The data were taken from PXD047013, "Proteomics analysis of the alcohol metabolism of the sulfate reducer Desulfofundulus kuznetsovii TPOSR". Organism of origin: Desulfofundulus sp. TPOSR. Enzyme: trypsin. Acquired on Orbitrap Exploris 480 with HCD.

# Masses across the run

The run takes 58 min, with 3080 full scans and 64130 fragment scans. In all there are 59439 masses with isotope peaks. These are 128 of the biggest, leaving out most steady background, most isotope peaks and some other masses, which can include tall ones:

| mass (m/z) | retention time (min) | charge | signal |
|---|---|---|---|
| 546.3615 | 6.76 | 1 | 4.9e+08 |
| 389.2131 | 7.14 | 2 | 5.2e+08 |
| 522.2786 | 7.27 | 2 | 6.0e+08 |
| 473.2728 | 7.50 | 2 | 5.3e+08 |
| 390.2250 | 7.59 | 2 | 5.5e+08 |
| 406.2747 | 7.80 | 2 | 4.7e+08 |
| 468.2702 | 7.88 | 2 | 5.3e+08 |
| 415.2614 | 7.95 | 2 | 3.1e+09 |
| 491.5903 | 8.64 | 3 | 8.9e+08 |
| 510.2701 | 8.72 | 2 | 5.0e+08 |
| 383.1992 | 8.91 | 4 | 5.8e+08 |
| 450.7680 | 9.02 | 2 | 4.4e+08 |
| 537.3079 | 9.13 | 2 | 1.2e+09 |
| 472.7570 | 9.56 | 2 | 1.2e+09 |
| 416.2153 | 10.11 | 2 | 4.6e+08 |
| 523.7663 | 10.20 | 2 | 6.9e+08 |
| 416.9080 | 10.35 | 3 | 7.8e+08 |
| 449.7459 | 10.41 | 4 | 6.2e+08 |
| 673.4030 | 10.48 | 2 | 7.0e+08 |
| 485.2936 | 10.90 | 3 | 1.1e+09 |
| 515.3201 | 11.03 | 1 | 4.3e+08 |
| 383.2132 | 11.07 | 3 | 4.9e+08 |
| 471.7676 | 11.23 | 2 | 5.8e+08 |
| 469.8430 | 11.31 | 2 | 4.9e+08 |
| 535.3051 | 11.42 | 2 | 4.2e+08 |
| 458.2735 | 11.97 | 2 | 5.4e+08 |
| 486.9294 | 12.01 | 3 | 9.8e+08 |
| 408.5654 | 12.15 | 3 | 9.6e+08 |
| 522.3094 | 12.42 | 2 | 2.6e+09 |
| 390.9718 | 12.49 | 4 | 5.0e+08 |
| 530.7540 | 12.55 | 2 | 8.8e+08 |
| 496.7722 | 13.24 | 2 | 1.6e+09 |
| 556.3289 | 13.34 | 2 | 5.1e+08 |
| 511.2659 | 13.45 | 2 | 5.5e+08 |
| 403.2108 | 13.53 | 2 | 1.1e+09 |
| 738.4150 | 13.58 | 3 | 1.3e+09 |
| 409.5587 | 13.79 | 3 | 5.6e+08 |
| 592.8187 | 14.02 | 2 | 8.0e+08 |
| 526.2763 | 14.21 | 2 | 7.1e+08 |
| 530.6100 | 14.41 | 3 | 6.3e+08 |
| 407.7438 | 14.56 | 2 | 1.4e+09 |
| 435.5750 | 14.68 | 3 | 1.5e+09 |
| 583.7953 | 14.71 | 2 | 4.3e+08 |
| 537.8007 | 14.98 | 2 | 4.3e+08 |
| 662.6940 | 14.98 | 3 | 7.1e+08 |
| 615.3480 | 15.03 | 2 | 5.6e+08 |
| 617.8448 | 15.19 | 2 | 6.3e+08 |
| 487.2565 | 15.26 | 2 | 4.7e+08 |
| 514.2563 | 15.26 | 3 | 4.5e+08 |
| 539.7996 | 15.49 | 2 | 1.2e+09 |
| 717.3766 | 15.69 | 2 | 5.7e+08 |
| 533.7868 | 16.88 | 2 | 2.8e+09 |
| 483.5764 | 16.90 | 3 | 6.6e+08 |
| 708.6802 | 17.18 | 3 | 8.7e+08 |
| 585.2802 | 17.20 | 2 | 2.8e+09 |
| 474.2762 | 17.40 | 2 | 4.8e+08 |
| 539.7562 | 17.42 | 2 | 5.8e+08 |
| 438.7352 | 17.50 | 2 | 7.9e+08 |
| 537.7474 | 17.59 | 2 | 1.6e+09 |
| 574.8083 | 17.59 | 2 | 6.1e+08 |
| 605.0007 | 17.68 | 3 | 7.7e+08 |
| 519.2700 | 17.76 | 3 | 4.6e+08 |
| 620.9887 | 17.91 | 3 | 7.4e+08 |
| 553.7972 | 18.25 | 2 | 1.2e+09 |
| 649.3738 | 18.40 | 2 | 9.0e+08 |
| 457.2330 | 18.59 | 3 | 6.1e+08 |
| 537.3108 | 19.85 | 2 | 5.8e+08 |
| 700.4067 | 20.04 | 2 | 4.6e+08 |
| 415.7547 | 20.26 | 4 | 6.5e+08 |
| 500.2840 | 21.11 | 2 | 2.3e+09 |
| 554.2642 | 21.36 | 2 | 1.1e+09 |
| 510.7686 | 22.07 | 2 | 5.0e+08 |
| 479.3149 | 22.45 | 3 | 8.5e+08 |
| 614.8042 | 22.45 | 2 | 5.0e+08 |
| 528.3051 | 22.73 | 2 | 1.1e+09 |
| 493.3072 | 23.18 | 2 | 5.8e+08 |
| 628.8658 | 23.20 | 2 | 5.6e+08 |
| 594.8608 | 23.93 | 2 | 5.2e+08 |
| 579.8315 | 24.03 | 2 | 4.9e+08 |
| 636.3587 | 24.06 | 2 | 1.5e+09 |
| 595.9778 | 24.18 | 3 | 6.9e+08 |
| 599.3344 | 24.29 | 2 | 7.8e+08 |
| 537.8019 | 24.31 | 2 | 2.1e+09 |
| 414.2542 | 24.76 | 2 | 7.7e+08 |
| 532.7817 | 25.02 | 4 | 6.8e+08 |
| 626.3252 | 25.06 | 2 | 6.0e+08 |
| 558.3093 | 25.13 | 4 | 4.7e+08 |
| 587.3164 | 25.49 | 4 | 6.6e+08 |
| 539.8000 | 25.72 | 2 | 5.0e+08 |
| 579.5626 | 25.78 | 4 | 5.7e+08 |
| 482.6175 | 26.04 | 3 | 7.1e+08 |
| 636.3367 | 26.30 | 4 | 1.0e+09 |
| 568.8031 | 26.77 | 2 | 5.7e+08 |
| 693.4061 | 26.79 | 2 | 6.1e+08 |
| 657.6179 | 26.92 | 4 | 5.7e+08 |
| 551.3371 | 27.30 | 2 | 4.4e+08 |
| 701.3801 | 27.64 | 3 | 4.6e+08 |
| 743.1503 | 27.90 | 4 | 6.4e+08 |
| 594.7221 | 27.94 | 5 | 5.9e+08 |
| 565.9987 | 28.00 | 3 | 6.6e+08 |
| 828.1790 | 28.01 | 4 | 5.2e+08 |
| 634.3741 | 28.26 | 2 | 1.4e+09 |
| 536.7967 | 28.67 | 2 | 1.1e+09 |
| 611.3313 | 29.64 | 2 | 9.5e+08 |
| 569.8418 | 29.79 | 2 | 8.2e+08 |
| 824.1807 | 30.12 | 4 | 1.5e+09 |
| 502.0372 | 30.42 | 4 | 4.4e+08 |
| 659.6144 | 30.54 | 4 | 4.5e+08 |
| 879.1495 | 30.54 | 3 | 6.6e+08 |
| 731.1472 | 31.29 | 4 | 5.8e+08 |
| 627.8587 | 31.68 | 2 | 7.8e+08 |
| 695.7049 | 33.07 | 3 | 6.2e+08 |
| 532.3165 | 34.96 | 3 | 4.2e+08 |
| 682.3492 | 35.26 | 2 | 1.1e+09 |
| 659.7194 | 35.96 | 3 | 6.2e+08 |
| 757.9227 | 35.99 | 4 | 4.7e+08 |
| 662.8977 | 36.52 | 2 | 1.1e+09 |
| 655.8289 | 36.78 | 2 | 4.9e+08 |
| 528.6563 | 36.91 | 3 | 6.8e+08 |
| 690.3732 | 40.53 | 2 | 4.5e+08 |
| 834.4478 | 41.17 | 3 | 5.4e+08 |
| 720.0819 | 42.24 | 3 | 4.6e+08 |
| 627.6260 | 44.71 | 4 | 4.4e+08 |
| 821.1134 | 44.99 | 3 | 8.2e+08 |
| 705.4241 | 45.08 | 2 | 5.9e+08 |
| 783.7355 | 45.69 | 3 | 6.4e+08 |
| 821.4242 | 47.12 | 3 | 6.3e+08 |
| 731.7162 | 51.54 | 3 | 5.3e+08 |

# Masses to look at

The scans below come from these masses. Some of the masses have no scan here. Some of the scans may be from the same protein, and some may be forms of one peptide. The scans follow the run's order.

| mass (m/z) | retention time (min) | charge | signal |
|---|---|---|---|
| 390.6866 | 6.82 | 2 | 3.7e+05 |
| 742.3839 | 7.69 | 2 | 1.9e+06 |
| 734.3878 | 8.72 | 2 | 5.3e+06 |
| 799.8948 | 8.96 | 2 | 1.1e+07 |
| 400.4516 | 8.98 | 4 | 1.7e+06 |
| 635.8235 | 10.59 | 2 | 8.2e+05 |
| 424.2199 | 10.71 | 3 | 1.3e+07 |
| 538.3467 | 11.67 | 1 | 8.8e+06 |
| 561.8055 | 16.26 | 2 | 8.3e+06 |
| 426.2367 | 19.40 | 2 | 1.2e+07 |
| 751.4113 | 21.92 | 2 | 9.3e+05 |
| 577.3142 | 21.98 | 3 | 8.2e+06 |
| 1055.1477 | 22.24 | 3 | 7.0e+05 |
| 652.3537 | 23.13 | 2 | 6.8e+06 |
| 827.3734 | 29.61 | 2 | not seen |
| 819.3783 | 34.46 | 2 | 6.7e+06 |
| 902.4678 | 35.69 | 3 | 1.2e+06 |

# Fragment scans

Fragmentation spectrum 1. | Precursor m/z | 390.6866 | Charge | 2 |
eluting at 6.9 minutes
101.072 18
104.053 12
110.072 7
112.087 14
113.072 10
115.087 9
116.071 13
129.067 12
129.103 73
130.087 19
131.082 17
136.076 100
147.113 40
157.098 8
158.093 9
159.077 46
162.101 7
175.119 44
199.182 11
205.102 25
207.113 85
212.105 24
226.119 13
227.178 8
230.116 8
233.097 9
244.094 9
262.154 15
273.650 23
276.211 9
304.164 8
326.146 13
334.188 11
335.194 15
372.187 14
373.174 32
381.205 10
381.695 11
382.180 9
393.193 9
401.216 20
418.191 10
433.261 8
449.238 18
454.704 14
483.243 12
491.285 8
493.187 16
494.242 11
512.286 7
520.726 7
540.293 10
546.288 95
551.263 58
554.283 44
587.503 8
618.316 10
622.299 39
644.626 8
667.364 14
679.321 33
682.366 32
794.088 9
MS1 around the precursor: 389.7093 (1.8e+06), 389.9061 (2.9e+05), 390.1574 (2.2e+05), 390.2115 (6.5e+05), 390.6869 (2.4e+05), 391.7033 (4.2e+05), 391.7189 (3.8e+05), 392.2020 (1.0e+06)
Ions assigned:
175.119	y1 +R
262.154	y2 +S
393.193	y3 +M
494.242	y4 +T
551.263	y5 +G
622.299	y6 +A
679.321	y7 +G
159.077	b2 +TG
230.116	b3 +A
158.093	y1-NH3
212.105	b3-H2O
131.082	a2
382.180	precursor-NH3^2
104.053	immonium M
112.087	immonium R-NH3
Candidates:
1. TGAGTMSR 0.90

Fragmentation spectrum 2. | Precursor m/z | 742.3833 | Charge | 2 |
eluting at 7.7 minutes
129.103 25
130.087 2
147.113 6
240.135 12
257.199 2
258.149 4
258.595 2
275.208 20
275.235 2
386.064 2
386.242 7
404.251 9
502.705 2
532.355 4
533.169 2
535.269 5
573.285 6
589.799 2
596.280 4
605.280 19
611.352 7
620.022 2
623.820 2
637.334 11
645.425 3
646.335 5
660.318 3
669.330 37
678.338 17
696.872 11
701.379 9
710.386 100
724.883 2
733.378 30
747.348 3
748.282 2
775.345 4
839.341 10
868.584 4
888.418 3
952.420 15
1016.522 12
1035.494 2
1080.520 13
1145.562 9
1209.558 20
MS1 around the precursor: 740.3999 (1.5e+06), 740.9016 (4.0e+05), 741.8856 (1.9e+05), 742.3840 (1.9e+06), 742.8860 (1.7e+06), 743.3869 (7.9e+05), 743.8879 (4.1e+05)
Ions assigned:
147.113	y1 +K
275.208	y2 +K
404.251	y3 +E
645.425	y5 +LK
611.352	y9^2
839.341	b6
952.420	b7 +L
1080.520	b8 +K
1209.558	b9 +E
605.280	b9^2
669.330	b10^2 +K
129.103	y1-H2O
130.087	y1-NH3
257.199	y2-H2O
386.242	y3-H2O
888.418	b7-CH4SO
1016.522	b8-CH4SO
1145.562	b9-CH4SO
596.280	b9-H2O^2
710.386	precursor-CH4SO^2
733.378	precursor-H2O^2
Candidates:
1. M(ox)DRYQELKEKK 0.99

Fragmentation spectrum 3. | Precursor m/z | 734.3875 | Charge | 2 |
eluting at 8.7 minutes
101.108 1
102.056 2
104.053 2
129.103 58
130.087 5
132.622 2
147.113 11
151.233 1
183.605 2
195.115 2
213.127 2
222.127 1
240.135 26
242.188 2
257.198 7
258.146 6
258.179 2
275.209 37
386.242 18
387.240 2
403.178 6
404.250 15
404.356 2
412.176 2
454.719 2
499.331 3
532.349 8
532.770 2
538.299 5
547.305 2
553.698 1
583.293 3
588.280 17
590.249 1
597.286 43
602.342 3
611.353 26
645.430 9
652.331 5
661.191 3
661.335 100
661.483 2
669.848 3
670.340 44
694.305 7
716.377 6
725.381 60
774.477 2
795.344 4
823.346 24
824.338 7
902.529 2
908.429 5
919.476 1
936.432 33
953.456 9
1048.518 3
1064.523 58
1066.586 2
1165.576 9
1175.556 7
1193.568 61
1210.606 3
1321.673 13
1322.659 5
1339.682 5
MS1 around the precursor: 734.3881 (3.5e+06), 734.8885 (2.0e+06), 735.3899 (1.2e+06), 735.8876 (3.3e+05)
Relative to scan 2, the neutral mass is about 15.99 Da lighter. Recurring here: scan 2's y1, y2, y3, y5 and y9^2. Moved by the same mass, divided by the ion's charge: that scan's b6 to 823.346, b7 to 936.432, b8 to 1064.523, b9 to 1193.568, b9^2 to 597.286.
Ions assigned:
147.113	y1 +K
275.209	y2 +K
404.250	y3 +E
532.349	y4 +K
645.430	y5 +L
774.477	y6 +E
902.529	y7 +Q
611.353	y9^2 +RY
403.178	b3 +MDR
694.305	b5 +YQ
823.346	b6 +E
412.176	b6^2
936.432	b7 +L
1064.523	b8 +K
532.770	b8^2
1193.568	b9 +E
597.286	b9^2
1321.673	b10 +K
661.335	b10^2
129.103	y1-H2O
130.087	y1-NH3
257.198	y2-H2O
258.179	y2-NH3
386.242	y3-H2O
602.342	y9-H2O^2
1175.556	b9-H2O
588.280	b9-H2O^2
652.331	b10-H2O^2
795.344	a6
908.429	a7
1165.576	a9
725.381	precursor-H2O^2
240.135	int(KE-H2O)
242.188	int(LK)
258.146	int(KE)
101.108	immonium K
102.056	immonium E
104.053	immonium M
Candidates:
1. MDRYQELKEKK 0.99

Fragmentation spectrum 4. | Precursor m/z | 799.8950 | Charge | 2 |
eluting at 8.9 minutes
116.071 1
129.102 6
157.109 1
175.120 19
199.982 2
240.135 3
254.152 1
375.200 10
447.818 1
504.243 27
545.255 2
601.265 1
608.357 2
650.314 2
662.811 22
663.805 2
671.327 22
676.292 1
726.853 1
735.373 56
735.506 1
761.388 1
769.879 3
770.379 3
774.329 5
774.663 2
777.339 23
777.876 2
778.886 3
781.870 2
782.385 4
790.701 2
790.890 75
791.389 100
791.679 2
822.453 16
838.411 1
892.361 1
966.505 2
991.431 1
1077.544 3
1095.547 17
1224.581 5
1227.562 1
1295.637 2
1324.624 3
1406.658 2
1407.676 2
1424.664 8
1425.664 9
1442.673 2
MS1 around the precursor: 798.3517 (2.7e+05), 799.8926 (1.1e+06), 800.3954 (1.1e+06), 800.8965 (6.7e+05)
Ions assigned:
175.120	y1 +R
375.200	y3 +AE
504.243	y4 +E
676.292	y6 +GD
777.339	y7 +T
892.361	y8 +D
991.431	y9 +V
671.327	y12^2 +PPR
735.373	y13^2 +K
608.357	b5
822.453	b7 +VD
1095.547	b10 +TGD
1224.581	b11 +E
1295.637	b12 +A
1424.664	b13 +E
157.109	y1-H2O
601.265	y5-H2O
1227.562	y11-NH3
1324.624	y12-NH3
662.811	y12-NH3^2
726.853	y13-NH3^2
240.135	b2-H2O
1077.544	b10-H2O
1406.658	b13-H2O
790.890	precursor-H2O^2
791.389	precursor-NH3^2
1425.664	b13 13C
Candidates:
1. EKPPRVDTGDEAER 0.99

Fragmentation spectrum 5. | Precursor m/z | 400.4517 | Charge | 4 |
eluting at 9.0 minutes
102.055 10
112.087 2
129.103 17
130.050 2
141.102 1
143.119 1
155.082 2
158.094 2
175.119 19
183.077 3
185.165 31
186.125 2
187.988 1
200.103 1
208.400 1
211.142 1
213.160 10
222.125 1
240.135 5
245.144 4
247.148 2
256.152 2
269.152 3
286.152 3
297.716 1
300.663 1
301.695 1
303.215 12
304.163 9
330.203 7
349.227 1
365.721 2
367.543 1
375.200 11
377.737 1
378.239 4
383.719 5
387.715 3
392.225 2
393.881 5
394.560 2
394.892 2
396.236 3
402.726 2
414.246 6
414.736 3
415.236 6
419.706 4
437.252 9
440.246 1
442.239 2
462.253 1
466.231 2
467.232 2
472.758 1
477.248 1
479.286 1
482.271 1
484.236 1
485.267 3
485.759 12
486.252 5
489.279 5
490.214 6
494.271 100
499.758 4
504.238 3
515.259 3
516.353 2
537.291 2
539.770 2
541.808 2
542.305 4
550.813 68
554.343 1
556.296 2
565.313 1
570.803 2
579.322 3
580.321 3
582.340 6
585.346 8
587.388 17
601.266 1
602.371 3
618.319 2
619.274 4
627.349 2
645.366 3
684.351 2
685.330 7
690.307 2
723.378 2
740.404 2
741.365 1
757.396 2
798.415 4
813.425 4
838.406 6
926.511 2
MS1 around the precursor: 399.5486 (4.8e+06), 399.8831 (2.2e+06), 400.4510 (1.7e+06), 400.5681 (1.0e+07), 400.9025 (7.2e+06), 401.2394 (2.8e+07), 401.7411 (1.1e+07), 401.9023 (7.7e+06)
The same neutral mass as scan 4, at another charge and at about the same time. Recurring here: that scan's y1, y3 and y4.
Ions assigned:
175.119	y1 +R
304.163	y2 +E
375.200	y3 +A
504.238	y4 +E
619.274	y5 +D
462.253	b8^2
158.094	y1-NH3
286.152	y2-H2O
601.266	y5-H2O
240.135	b2-H2O
402.726	b7-H2O^2
102.055	a1
112.087	immonium R-NH3
Candidates:
1. EKPPRVDTGDEAER 0.90

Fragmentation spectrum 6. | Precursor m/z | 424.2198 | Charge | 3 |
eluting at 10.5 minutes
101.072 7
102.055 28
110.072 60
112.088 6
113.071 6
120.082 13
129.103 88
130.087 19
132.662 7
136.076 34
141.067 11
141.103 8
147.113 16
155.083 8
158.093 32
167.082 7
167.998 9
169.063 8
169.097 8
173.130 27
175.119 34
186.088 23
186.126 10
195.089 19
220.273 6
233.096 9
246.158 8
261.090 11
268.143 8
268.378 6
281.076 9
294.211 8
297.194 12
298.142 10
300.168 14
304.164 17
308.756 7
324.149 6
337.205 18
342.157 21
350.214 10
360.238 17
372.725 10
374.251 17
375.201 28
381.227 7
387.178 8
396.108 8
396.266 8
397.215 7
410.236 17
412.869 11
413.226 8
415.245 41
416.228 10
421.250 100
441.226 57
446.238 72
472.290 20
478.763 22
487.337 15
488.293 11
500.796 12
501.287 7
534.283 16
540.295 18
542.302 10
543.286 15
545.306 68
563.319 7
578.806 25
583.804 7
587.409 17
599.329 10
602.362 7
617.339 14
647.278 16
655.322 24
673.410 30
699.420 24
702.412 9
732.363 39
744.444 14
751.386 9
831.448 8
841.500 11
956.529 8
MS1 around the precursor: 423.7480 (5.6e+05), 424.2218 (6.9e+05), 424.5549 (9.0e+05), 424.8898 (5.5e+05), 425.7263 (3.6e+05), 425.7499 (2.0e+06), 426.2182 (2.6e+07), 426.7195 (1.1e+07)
Ions assigned:
175.119	y1 +R
304.164	y2 +E
375.201	y3 +A
446.238	y4 +A
545.306	y5 +V
673.410	y6 +K
337.205	y6^2
744.444	y7 +A
372.725	y7^2
841.500	y8 +P
421.250	y8^2
956.529	y9 +D
478.763	y9^2
543.286	y10^2 +E
578.806	y11^2 +A
186.088	b2 +NA
534.283	y10-H2O^2
169.063	b2-NH3
158.093	a2
297.194	int(PAK)
396.266	int(PAKV)
102.055	immonium E
112.088	immonium R-NH3
Candidates:
1. NAEDPAKVAAER 0.99

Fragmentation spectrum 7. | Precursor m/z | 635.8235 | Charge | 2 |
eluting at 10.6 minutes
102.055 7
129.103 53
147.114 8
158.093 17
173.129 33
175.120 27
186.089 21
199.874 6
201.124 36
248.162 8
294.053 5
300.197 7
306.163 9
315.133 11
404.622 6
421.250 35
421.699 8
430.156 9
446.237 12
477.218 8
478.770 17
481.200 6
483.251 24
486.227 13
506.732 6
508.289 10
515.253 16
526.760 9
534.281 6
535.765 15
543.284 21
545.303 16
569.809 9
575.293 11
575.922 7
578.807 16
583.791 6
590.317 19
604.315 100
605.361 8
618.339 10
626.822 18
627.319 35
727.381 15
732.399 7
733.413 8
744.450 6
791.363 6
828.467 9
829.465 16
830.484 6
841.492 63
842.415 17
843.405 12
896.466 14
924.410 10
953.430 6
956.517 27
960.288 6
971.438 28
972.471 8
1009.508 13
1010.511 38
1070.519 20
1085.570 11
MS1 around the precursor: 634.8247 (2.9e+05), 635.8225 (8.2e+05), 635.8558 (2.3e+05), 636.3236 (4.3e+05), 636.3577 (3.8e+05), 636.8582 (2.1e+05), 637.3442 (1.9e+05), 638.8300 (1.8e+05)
Same neutral mass as scan 6, in a different charge state and at about the same time. Recurring here: that scan's y5, y7, y8, y8^2, y9, y9^2, y10^2 and y11^2.
Ions assigned:
175.120	y1 +R
446.237	y4 +AAE
545.303	y5 +V
744.450	y7 +AK
841.492	y8 +P
421.250	y8^2
956.517	y9 +D
478.770	y9^2
1085.570	y10 +E
543.284	y10^2
578.807	y11^2 +A
186.089	b2 +NA
315.133	b3 +E
430.156	b4 +D
896.466	b9
534.281	y10-H2O^2
569.809	y11-H2O^2
158.093	a2
626.822	precursor-H2O^2
627.319	precursor-NH3^2
102.055	immonium E
Candidates:
1. NAEDPAKVAAER 0.99

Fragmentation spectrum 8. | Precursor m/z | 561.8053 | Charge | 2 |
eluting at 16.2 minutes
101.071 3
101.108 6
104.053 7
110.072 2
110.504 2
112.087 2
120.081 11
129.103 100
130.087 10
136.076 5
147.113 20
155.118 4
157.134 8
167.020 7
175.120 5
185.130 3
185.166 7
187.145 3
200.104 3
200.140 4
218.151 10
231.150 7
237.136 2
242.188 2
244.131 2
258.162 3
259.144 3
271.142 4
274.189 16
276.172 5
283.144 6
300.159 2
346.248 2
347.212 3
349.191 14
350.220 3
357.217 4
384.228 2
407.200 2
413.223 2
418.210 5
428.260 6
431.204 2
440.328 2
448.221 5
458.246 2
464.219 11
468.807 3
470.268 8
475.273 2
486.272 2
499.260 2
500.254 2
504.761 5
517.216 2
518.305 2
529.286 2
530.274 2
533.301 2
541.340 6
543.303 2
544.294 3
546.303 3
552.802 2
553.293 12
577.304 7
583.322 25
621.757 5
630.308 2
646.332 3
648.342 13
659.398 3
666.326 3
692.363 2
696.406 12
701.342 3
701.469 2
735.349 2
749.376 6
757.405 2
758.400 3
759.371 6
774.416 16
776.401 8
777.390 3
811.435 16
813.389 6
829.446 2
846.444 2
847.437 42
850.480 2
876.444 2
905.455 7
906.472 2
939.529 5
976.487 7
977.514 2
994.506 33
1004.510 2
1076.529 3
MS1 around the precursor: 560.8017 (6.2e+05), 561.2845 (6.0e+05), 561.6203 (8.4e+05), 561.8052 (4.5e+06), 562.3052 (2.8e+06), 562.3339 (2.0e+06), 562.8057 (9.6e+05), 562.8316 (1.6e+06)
Ions assigned:
147.113	y1 +K
218.151	y2 +A
349.191	y3 +M
464.219	y4 +D
577.304	y5 +I
648.342	y6 +A
776.401	y7 +Q
847.437	y8 +A
994.506	y9 +F
276.172	b2 +KF
347.212	b3 +A
475.273	b4 +Q
546.303	b5 +A
774.416	b7 +ID
905.455	b8 +M
976.487	b9 +A
129.103	y1-H2O
130.087	y1-NH3
200.140	y2-H2O
759.371	y7-NH3
258.162	b2-H2O
259.144	b2-NH3
458.246	b4-NH3
101.108	a1
552.802	precursor-H2O^2
553.293	precursor-NH3^2
157.134	int(AI-CO)
185.130	int(AI)
200.104	int(AQ)
271.142	int(AQA)
300.159	int(AID)
384.228	int(AQAI)
418.210	int(FAQA)
101.071	immonium Q
104.053	immonium M
120.081	immonium F
Candidates:
1. KFAQAIDMAK 0.99

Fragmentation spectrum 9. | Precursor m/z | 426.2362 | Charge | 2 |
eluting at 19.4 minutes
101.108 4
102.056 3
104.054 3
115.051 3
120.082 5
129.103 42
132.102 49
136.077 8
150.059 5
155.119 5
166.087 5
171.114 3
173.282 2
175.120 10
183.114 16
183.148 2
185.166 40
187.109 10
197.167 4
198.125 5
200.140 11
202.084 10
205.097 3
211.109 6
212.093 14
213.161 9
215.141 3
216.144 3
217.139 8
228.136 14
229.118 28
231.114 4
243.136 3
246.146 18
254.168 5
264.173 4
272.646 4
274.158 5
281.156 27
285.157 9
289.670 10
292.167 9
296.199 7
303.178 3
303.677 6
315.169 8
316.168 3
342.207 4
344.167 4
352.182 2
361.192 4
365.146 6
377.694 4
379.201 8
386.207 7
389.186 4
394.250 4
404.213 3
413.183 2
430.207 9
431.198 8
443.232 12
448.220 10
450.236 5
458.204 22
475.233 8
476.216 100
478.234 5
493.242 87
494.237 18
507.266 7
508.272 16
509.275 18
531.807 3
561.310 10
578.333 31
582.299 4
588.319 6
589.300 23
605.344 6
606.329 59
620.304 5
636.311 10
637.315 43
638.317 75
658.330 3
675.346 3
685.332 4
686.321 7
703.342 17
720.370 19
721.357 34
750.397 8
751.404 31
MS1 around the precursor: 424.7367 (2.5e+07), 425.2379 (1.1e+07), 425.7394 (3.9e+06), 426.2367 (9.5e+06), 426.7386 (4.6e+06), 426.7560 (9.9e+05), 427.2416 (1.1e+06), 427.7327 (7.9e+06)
Ions assigned:
132.102	y1 +L
246.146	y2 +N
292.167	b2 +KY
379.201	b3 +S
493.242	b4 +N
606.329	b5 +I
720.370	b6 +N
228.136	y2-H2O
229.118	y2-NH3
342.207	y3-NH3
274.158	b2-H2O
361.192	b3-H2O
475.233	b4-H2O
476.216	b4-NH3
588.319	b5-H2O
589.300	b5-NH3
703.342	b6-NH3
101.108	a1
264.173	a2
578.333	a5
315.169	int(SNI)
365.146	int(YSN)
478.234	int(YSNI)
136.077	immonium Y
Candidates:
1. KYSNINL 0.99

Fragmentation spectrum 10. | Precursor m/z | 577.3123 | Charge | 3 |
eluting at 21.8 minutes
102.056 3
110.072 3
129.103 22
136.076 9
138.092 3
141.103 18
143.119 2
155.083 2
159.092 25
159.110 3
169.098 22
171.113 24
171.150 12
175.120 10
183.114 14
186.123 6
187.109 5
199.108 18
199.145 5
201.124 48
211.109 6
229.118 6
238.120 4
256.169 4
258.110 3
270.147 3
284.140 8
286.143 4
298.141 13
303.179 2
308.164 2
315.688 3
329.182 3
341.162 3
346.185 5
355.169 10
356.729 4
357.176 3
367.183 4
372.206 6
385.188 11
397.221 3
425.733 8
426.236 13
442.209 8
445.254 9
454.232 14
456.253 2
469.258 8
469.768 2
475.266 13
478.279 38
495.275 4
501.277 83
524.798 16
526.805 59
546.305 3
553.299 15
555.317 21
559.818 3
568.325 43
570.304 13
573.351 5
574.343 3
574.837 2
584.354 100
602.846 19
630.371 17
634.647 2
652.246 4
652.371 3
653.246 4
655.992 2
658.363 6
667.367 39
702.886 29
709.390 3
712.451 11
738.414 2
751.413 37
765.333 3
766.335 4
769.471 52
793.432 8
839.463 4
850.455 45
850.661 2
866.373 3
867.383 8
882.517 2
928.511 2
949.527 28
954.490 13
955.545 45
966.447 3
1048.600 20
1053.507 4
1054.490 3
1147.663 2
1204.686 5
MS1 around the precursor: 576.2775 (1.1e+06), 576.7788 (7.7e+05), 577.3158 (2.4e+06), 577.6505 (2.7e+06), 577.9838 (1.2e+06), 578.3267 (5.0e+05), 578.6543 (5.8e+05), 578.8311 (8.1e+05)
Ions assigned:
175.120	y1 +R
346.185	y3 +NG
445.254	y4 +V
573.351	y5 +K
630.371	y6 +G
315.688	y6^2
793.432	y7 +Y
397.221	y7^2
850.455	y8 +G
425.733	y8^2
949.527	y9 +V
475.266	y9^2
1048.600	y10 +V
524.798	y10^2
1147.663	y11 +V
1204.686	y12 +G
602.846	y12^2
667.367	y13^2 +E
702.886	y14^2 +A
751.413	y15^2 +P
501.277	y15^3
229.118	b2 +EV
658.363	y13-H2O^2
211.109	b2-H2O
308.164	b3-H2O
102.056	a1
201.124	a2
256.169	int(GVV)
258.110	int(AEG)
286.143	int(EGV)
298.141	int(PAE)
357.176	int(AEGV)
454.232	int(PAEGV)
553.299	int(PAEGVV)
136.076	immonium Y
Candidates:
1. EVPAEGVVVGYGKVNGR 0.99

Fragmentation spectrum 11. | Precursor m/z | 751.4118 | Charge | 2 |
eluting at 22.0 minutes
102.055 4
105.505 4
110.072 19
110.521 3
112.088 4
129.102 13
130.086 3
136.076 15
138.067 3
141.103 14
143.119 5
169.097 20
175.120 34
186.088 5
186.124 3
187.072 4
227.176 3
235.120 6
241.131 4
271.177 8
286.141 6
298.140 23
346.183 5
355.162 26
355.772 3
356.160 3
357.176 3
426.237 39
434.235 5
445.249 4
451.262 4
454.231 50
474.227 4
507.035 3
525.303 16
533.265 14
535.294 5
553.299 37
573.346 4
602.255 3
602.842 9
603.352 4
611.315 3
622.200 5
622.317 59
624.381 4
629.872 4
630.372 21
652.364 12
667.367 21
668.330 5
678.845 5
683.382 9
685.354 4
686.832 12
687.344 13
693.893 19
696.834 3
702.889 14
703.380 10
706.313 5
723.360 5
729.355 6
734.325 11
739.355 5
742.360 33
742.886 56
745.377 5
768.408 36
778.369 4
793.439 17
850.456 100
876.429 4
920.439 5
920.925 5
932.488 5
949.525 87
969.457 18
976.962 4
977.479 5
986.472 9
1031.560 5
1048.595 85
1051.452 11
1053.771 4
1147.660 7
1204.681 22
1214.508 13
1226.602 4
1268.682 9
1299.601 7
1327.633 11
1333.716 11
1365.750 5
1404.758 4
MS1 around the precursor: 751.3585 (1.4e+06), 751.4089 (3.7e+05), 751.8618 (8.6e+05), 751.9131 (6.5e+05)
Against scan 10, this peptide measures about 228.11 Da lighter. Shared peaks include that scan's y8, y9, y10, y11, y12, y12^2, y13^2 and y14^2.
Ions assigned:
175.120	y1 +R
346.183	y3 +NG
445.249	y4 +V
573.346	y5 +K
630.372	y6 +G
793.439	y7 +Y
850.456	y8 +G
949.525	y9 +V
1048.595	y10 +V
1147.660	y11 +V
1204.681	y12 +G
602.842	y12^2
1333.716	y13 +E
667.367	y13^2
1404.758	y14 +A
702.889	y14^2
169.097	b2 +PA
298.140	b3 +E
355.162	b4 +G
454.231	b5 +V
553.299	b6 +V
652.364	b7 +V
932.488	y9-NH3
1031.560	y10-NH3
535.294	b6-H2O
141.103	a2
426.237	a5
525.303	a6
742.886	precursor-NH3^2
186.124	int(GK)
187.072	int(EG)
286.141	int(EGV)
357.176	int(AEGV)
102.055	immonium E
112.088	immonium R-NH3
136.076	immonium Y
Candidates:
1. PAEGVVVGYGKVNGR 0.99

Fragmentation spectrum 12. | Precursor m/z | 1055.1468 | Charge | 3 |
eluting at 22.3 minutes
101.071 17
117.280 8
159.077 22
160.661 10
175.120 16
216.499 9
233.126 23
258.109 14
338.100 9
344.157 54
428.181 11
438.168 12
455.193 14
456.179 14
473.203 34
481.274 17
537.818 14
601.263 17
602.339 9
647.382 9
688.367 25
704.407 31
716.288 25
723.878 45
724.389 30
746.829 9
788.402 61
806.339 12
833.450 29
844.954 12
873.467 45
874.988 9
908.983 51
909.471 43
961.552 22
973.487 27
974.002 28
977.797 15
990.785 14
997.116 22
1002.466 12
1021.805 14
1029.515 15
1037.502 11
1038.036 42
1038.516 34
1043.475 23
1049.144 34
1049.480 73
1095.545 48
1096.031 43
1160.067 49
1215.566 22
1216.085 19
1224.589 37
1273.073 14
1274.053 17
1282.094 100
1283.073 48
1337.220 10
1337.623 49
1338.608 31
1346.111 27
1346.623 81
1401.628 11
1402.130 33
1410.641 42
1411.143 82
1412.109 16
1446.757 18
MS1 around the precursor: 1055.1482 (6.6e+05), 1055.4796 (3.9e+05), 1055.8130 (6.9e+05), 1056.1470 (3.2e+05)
Ions assigned:
175.120	y1 +R
647.382	y6
704.407	y7 +G
833.450	y8 +E
961.552	y9 +K
481.274	y9^2
537.818	y10^2 +I
602.339	y11^2 +E
688.367	y13^2 +GD
1446.757	y14 +A
723.878	y14^2
788.402	y15^2 +E
844.954	y16^2 +I
873.467	y17^2 +G
908.983	y18^2 +A
973.487	y19^2 +E
1038.036	y20^2 +E
1095.545	y21^2 +D
1160.067	y22^2 +E
1224.589	y23^2 +E
1282.094	y24^2 +D
1346.111	y25^2 +Q
1410.641	y26^2 +E
159.077	b2 +TG
344.157	b4 +GQ
473.203	b5 +E
601.263	b6 +Q
716.288	b7 +D
1029.515	y20-NH3^2
1215.566	y23-H2O^2
1216.085	y23-NH3^2
1273.073	y24-H2O^2
1337.623	y25-NH3^2
1401.628	y26-H2O^2
1402.130	y26-NH3^2
455.193	b5-H2O
456.179	b5-NH3
1049.144	precursor-H2O^3
1049.480	precursor-NH3^3
258.109	int(QE)
101.071	immonium Q
1346.623	y25^2 13C
1411.143	y26^2 13C
Candidates:
1. TGGQEQDEEDEEAGIEAGDEIKEGTGSKVR 0.99

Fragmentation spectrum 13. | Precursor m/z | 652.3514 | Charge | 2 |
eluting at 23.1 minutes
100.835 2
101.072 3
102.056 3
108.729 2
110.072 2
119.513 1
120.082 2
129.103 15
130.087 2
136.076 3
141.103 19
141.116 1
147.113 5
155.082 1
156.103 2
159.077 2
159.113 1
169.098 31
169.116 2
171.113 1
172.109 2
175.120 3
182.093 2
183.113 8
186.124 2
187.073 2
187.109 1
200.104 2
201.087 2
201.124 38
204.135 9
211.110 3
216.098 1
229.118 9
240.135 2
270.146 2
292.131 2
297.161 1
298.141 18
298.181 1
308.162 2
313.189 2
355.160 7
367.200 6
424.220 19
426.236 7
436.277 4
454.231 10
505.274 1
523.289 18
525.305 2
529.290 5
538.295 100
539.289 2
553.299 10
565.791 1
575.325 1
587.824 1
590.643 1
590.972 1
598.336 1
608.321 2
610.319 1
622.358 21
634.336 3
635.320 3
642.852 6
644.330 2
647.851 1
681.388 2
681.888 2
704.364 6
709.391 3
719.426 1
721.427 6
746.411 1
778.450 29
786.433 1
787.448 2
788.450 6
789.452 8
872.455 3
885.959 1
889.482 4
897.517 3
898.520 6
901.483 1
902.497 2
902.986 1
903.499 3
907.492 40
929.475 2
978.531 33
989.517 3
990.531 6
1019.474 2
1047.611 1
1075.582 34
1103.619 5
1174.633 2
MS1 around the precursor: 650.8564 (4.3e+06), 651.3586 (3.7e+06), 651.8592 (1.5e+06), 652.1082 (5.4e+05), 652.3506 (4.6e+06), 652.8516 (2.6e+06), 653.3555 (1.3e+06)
Compared with scan 10, the neutral mass is about 426.23 Da lighter. Recurring here: that scan's b2. Moved by the same mass: scan 10's y7 to 367.200 (y3 here), y8 to 424.220 (y4 here), y9 to 523.289 (y5 here), y11 to 721.427 (y7 here), y12 to 778.450 (y8 here).
Ions assigned:
147.113	y1 +K
204.135	y2 +G
367.200	y3 +Y
424.220	y4 +G
523.289	y5 +V
622.358	y6 +V
721.427	y7 +V
778.450	y8 +G
907.492	y9 +E
978.531	y10 +A
1075.582	y11 +P
538.295	y11^2
587.824	y12^2 +V
229.118	b2 +EV
129.103	y1-H2O
130.087	y1-NH3
186.124	y2-H2O
187.109	y2-NH3
889.482	y9-H2O
529.290	y11-H2O^2
211.110	b2-H2O
308.162	b3-H2O
102.056	a1
201.124	a2
298.181	a3
141.103	int(PA-CO)
159.077	int(EG-CO)
169.098	int(PA)
187.073	int(EG)
201.087	int(AE)
298.141	int(PAE)
355.160	int(PAEG)
454.231	int(PAEGV)
553.299	int(PAEGVV)
136.076	immonium Y
Candidates:
1. EVPAEGVVVGYGK 0.99

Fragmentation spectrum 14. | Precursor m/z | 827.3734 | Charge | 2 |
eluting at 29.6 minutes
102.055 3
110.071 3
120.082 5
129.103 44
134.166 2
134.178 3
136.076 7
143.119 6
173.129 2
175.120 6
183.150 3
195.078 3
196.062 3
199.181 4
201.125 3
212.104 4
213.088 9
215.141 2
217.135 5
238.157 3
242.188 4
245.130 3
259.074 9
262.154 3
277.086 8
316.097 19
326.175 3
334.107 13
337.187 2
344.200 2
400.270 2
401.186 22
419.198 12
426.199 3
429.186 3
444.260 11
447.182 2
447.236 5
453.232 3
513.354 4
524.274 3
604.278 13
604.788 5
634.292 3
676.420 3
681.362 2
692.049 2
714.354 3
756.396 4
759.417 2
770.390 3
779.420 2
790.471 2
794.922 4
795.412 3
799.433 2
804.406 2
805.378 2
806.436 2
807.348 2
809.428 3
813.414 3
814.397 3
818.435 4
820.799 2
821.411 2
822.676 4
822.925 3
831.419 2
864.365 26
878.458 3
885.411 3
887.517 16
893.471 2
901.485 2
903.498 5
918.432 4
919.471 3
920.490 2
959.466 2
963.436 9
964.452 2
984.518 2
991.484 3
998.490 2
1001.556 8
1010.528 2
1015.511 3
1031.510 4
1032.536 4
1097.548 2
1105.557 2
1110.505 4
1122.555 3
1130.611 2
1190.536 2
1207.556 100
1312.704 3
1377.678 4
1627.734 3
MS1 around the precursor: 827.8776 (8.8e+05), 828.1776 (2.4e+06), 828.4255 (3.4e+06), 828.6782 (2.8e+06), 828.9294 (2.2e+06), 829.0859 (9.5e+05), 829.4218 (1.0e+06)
Ions assigned:
175.120	y1 +R
447.236	y5
807.348	y8 +MND
864.365	y9 +G
963.436	y10 +V
1110.505	y11 +F
1207.556	y12 +P
604.278	y12^2
1377.678	y14 +GI
277.086	b2 +EM(ox)
334.107	b3 +G
1190.536	y12-NH3
213.088	b2-CH4SO
259.074	b2-H2O
316.097	b3-H2O
429.186	b4-H2O
102.055	a1
217.135	int(PF-CO)
245.130	int(PF)
344.200	int(PFV)
120.082	immonium F
Candidates:
1. EM(ox)GIPFVGMNDSGGAR 0.99

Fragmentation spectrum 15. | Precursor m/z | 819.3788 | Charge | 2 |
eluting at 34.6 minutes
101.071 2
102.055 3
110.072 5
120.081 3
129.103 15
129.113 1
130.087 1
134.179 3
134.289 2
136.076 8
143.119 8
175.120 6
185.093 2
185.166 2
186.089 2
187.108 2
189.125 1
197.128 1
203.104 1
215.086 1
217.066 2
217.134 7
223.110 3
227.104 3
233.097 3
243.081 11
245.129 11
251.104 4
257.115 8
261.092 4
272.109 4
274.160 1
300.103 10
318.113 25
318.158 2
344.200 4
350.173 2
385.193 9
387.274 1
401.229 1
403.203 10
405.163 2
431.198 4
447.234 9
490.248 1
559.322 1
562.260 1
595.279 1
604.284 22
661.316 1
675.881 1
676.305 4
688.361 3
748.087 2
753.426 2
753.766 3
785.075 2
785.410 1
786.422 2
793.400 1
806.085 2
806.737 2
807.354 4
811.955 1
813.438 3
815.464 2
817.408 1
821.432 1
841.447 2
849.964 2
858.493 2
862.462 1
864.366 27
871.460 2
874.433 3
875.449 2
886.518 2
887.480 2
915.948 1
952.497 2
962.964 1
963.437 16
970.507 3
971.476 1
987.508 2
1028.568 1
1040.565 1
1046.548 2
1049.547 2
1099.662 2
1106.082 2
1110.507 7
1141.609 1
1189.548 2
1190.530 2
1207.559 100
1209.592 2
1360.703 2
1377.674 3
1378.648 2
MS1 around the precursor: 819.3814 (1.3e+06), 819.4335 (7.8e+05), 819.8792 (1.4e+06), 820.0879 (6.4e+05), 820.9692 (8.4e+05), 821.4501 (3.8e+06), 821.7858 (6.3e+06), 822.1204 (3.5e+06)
Compared with scan 14, the neutral mass is about 15.99 Da lighter. Shared peaks include that scan's y1, y5, y9, y10, y11, y12, y12^2 and y14. Shifted by that mass: that scan's b2 to 261.092, b3 to 318.113.
Ions assigned:
175.120	y1 +R
447.234	y5
562.260	y6 +D
676.305	y7 +N
864.366	y9 +GM
963.437	y10 +V
1110.507	y11 +F
1207.559	y12 +P
604.284	y12^2
1377.674	y14 +GI
261.092	b2 +EM
318.113	b3 +G
431.198	b4 +I
1189.548	y12-H2O
1190.530	y12-NH3
595.279	y12-H2O^2
243.081	b2-H2O
300.103	b3-H2O
102.055	a1
233.097	a2
403.203	a4
186.089	int(GGA)
217.134	int(PF-CO)
245.129	int(PF)
344.200	int(PFV)
120.081	immonium F
129.113	immonium R
Candidates:
1. EMGIPFVGMNDSGGAR 0.99

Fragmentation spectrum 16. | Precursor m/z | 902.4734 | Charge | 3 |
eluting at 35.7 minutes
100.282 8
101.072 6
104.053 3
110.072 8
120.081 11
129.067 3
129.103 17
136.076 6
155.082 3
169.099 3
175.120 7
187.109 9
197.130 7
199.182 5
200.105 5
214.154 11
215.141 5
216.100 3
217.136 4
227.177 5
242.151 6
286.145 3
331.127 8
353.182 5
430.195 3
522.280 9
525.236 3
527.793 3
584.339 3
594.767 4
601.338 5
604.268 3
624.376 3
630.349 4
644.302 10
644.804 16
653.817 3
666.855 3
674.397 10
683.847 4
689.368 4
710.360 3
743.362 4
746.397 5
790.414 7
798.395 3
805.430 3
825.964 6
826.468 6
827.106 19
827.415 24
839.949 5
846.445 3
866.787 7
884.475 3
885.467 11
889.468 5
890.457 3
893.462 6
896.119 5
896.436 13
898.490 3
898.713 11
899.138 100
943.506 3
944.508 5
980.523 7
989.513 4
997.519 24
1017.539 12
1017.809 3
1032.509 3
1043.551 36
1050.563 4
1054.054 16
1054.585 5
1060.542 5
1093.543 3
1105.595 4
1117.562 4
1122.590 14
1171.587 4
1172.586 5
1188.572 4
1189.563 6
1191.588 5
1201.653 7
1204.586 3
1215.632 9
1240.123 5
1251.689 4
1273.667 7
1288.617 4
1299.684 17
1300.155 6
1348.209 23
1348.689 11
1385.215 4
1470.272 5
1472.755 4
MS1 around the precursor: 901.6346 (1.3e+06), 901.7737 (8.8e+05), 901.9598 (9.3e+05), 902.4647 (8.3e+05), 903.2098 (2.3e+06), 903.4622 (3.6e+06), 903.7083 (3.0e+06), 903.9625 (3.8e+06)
Ions assigned: none
Candidates: unknown

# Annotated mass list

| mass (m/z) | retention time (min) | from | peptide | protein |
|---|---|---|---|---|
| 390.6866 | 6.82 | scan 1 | TGAGTMSR | DUF1156 domain-containing protein (A0A6N7ISJ9) |
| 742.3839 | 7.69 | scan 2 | M(ox)DRYQELKEKK | Acetyl-CoA carboxylase, carboxyltransferase component (A0A1M6A4P3) |
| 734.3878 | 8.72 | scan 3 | MDRYQELKEKK | Acetyl-CoA carboxylase, carboxyltransferase component (A0A1M6A4P3) |
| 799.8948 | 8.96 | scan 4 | EKPPRVDTGDEAER | Acetyl-CoA carboxylase, carboxyltransferase component (A0A1M6A4P3) |
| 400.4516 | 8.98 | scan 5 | EKPPRVDTGDEAER | Acetyl-CoA carboxylase, carboxyltransferase component (A0A1M6A4P3) |
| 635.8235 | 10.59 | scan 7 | NAEDPAKVAAER | Acetyl-CoA carboxylase, carboxyltransferase component (A0A1M6A4P3) |
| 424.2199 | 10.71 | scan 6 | NAEDPAKVAAER | Acetyl-CoA carboxylase, carboxyltransferase component (A0A1M6A4P3) |
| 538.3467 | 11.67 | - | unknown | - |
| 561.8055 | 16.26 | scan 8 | KFAQAIDMAK | Acetyl-CoA carboxylase, carboxyltransferase component (A0A1M6A4P3) |
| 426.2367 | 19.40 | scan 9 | KYSNINL | Acetyl-CoA carboxylase, carboxyltransferase component (A0A1M6A4P3) |
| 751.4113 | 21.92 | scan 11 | PAEGVVVGYGKVNGR | Acetyl-CoA carboxylase, carboxyltransferase component (A0A1M6A4P3) |
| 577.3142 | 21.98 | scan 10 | EVPAEGVVVGYGKVNGR | Acetyl-CoA carboxylase, carboxyltransferase component (A0A1M6A4P3) |
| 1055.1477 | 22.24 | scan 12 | TGGQEQDEEDEEAGIEAGDEIKEGTGSKVR | DUF1156 domain-containing protein (A0A6N7ISJ9) |
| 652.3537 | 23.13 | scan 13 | EVPAEGVVVGYGK | Acetyl-CoA carboxylase, carboxyltransferase component (A0A1M6A4P3) |
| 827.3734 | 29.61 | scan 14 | EM(ox)GIPFVGMNDSGGAR | Acetyl-CoA carboxylase, carboxyltransferase component (A0A1M6A4P3) |
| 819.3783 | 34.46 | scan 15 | EMGIPFVGMNDSGGAR | Acetyl-CoA carboxylase, carboxyltransferase component (A0A1M6A4P3) |
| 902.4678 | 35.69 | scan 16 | unknown | - |

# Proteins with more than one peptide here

- Scans 1 and 12: 2 peptides of DUF1156 domain-containing protein (GFC01_12360, A0A6N7ISJ9, Desulfofundulus thermobenzoicus). These scans cover residues 413-420 and 955-984 of its 1089 residues.
- Scans 2, 3, 4, 5, 6, 7, 8, 9, 10, 11, 13, 14 and 15: 9 peptides of Acetyl-CoA carboxylase, carboxyltransferase component (SAMN02745219_00002, A0A1M6A4P3, Desulfofundulus thermosubterraneus). These scans cover residues 1-11, 67-83, 106-131, 250-263, 445-456 and 507-513 of its 513 residues.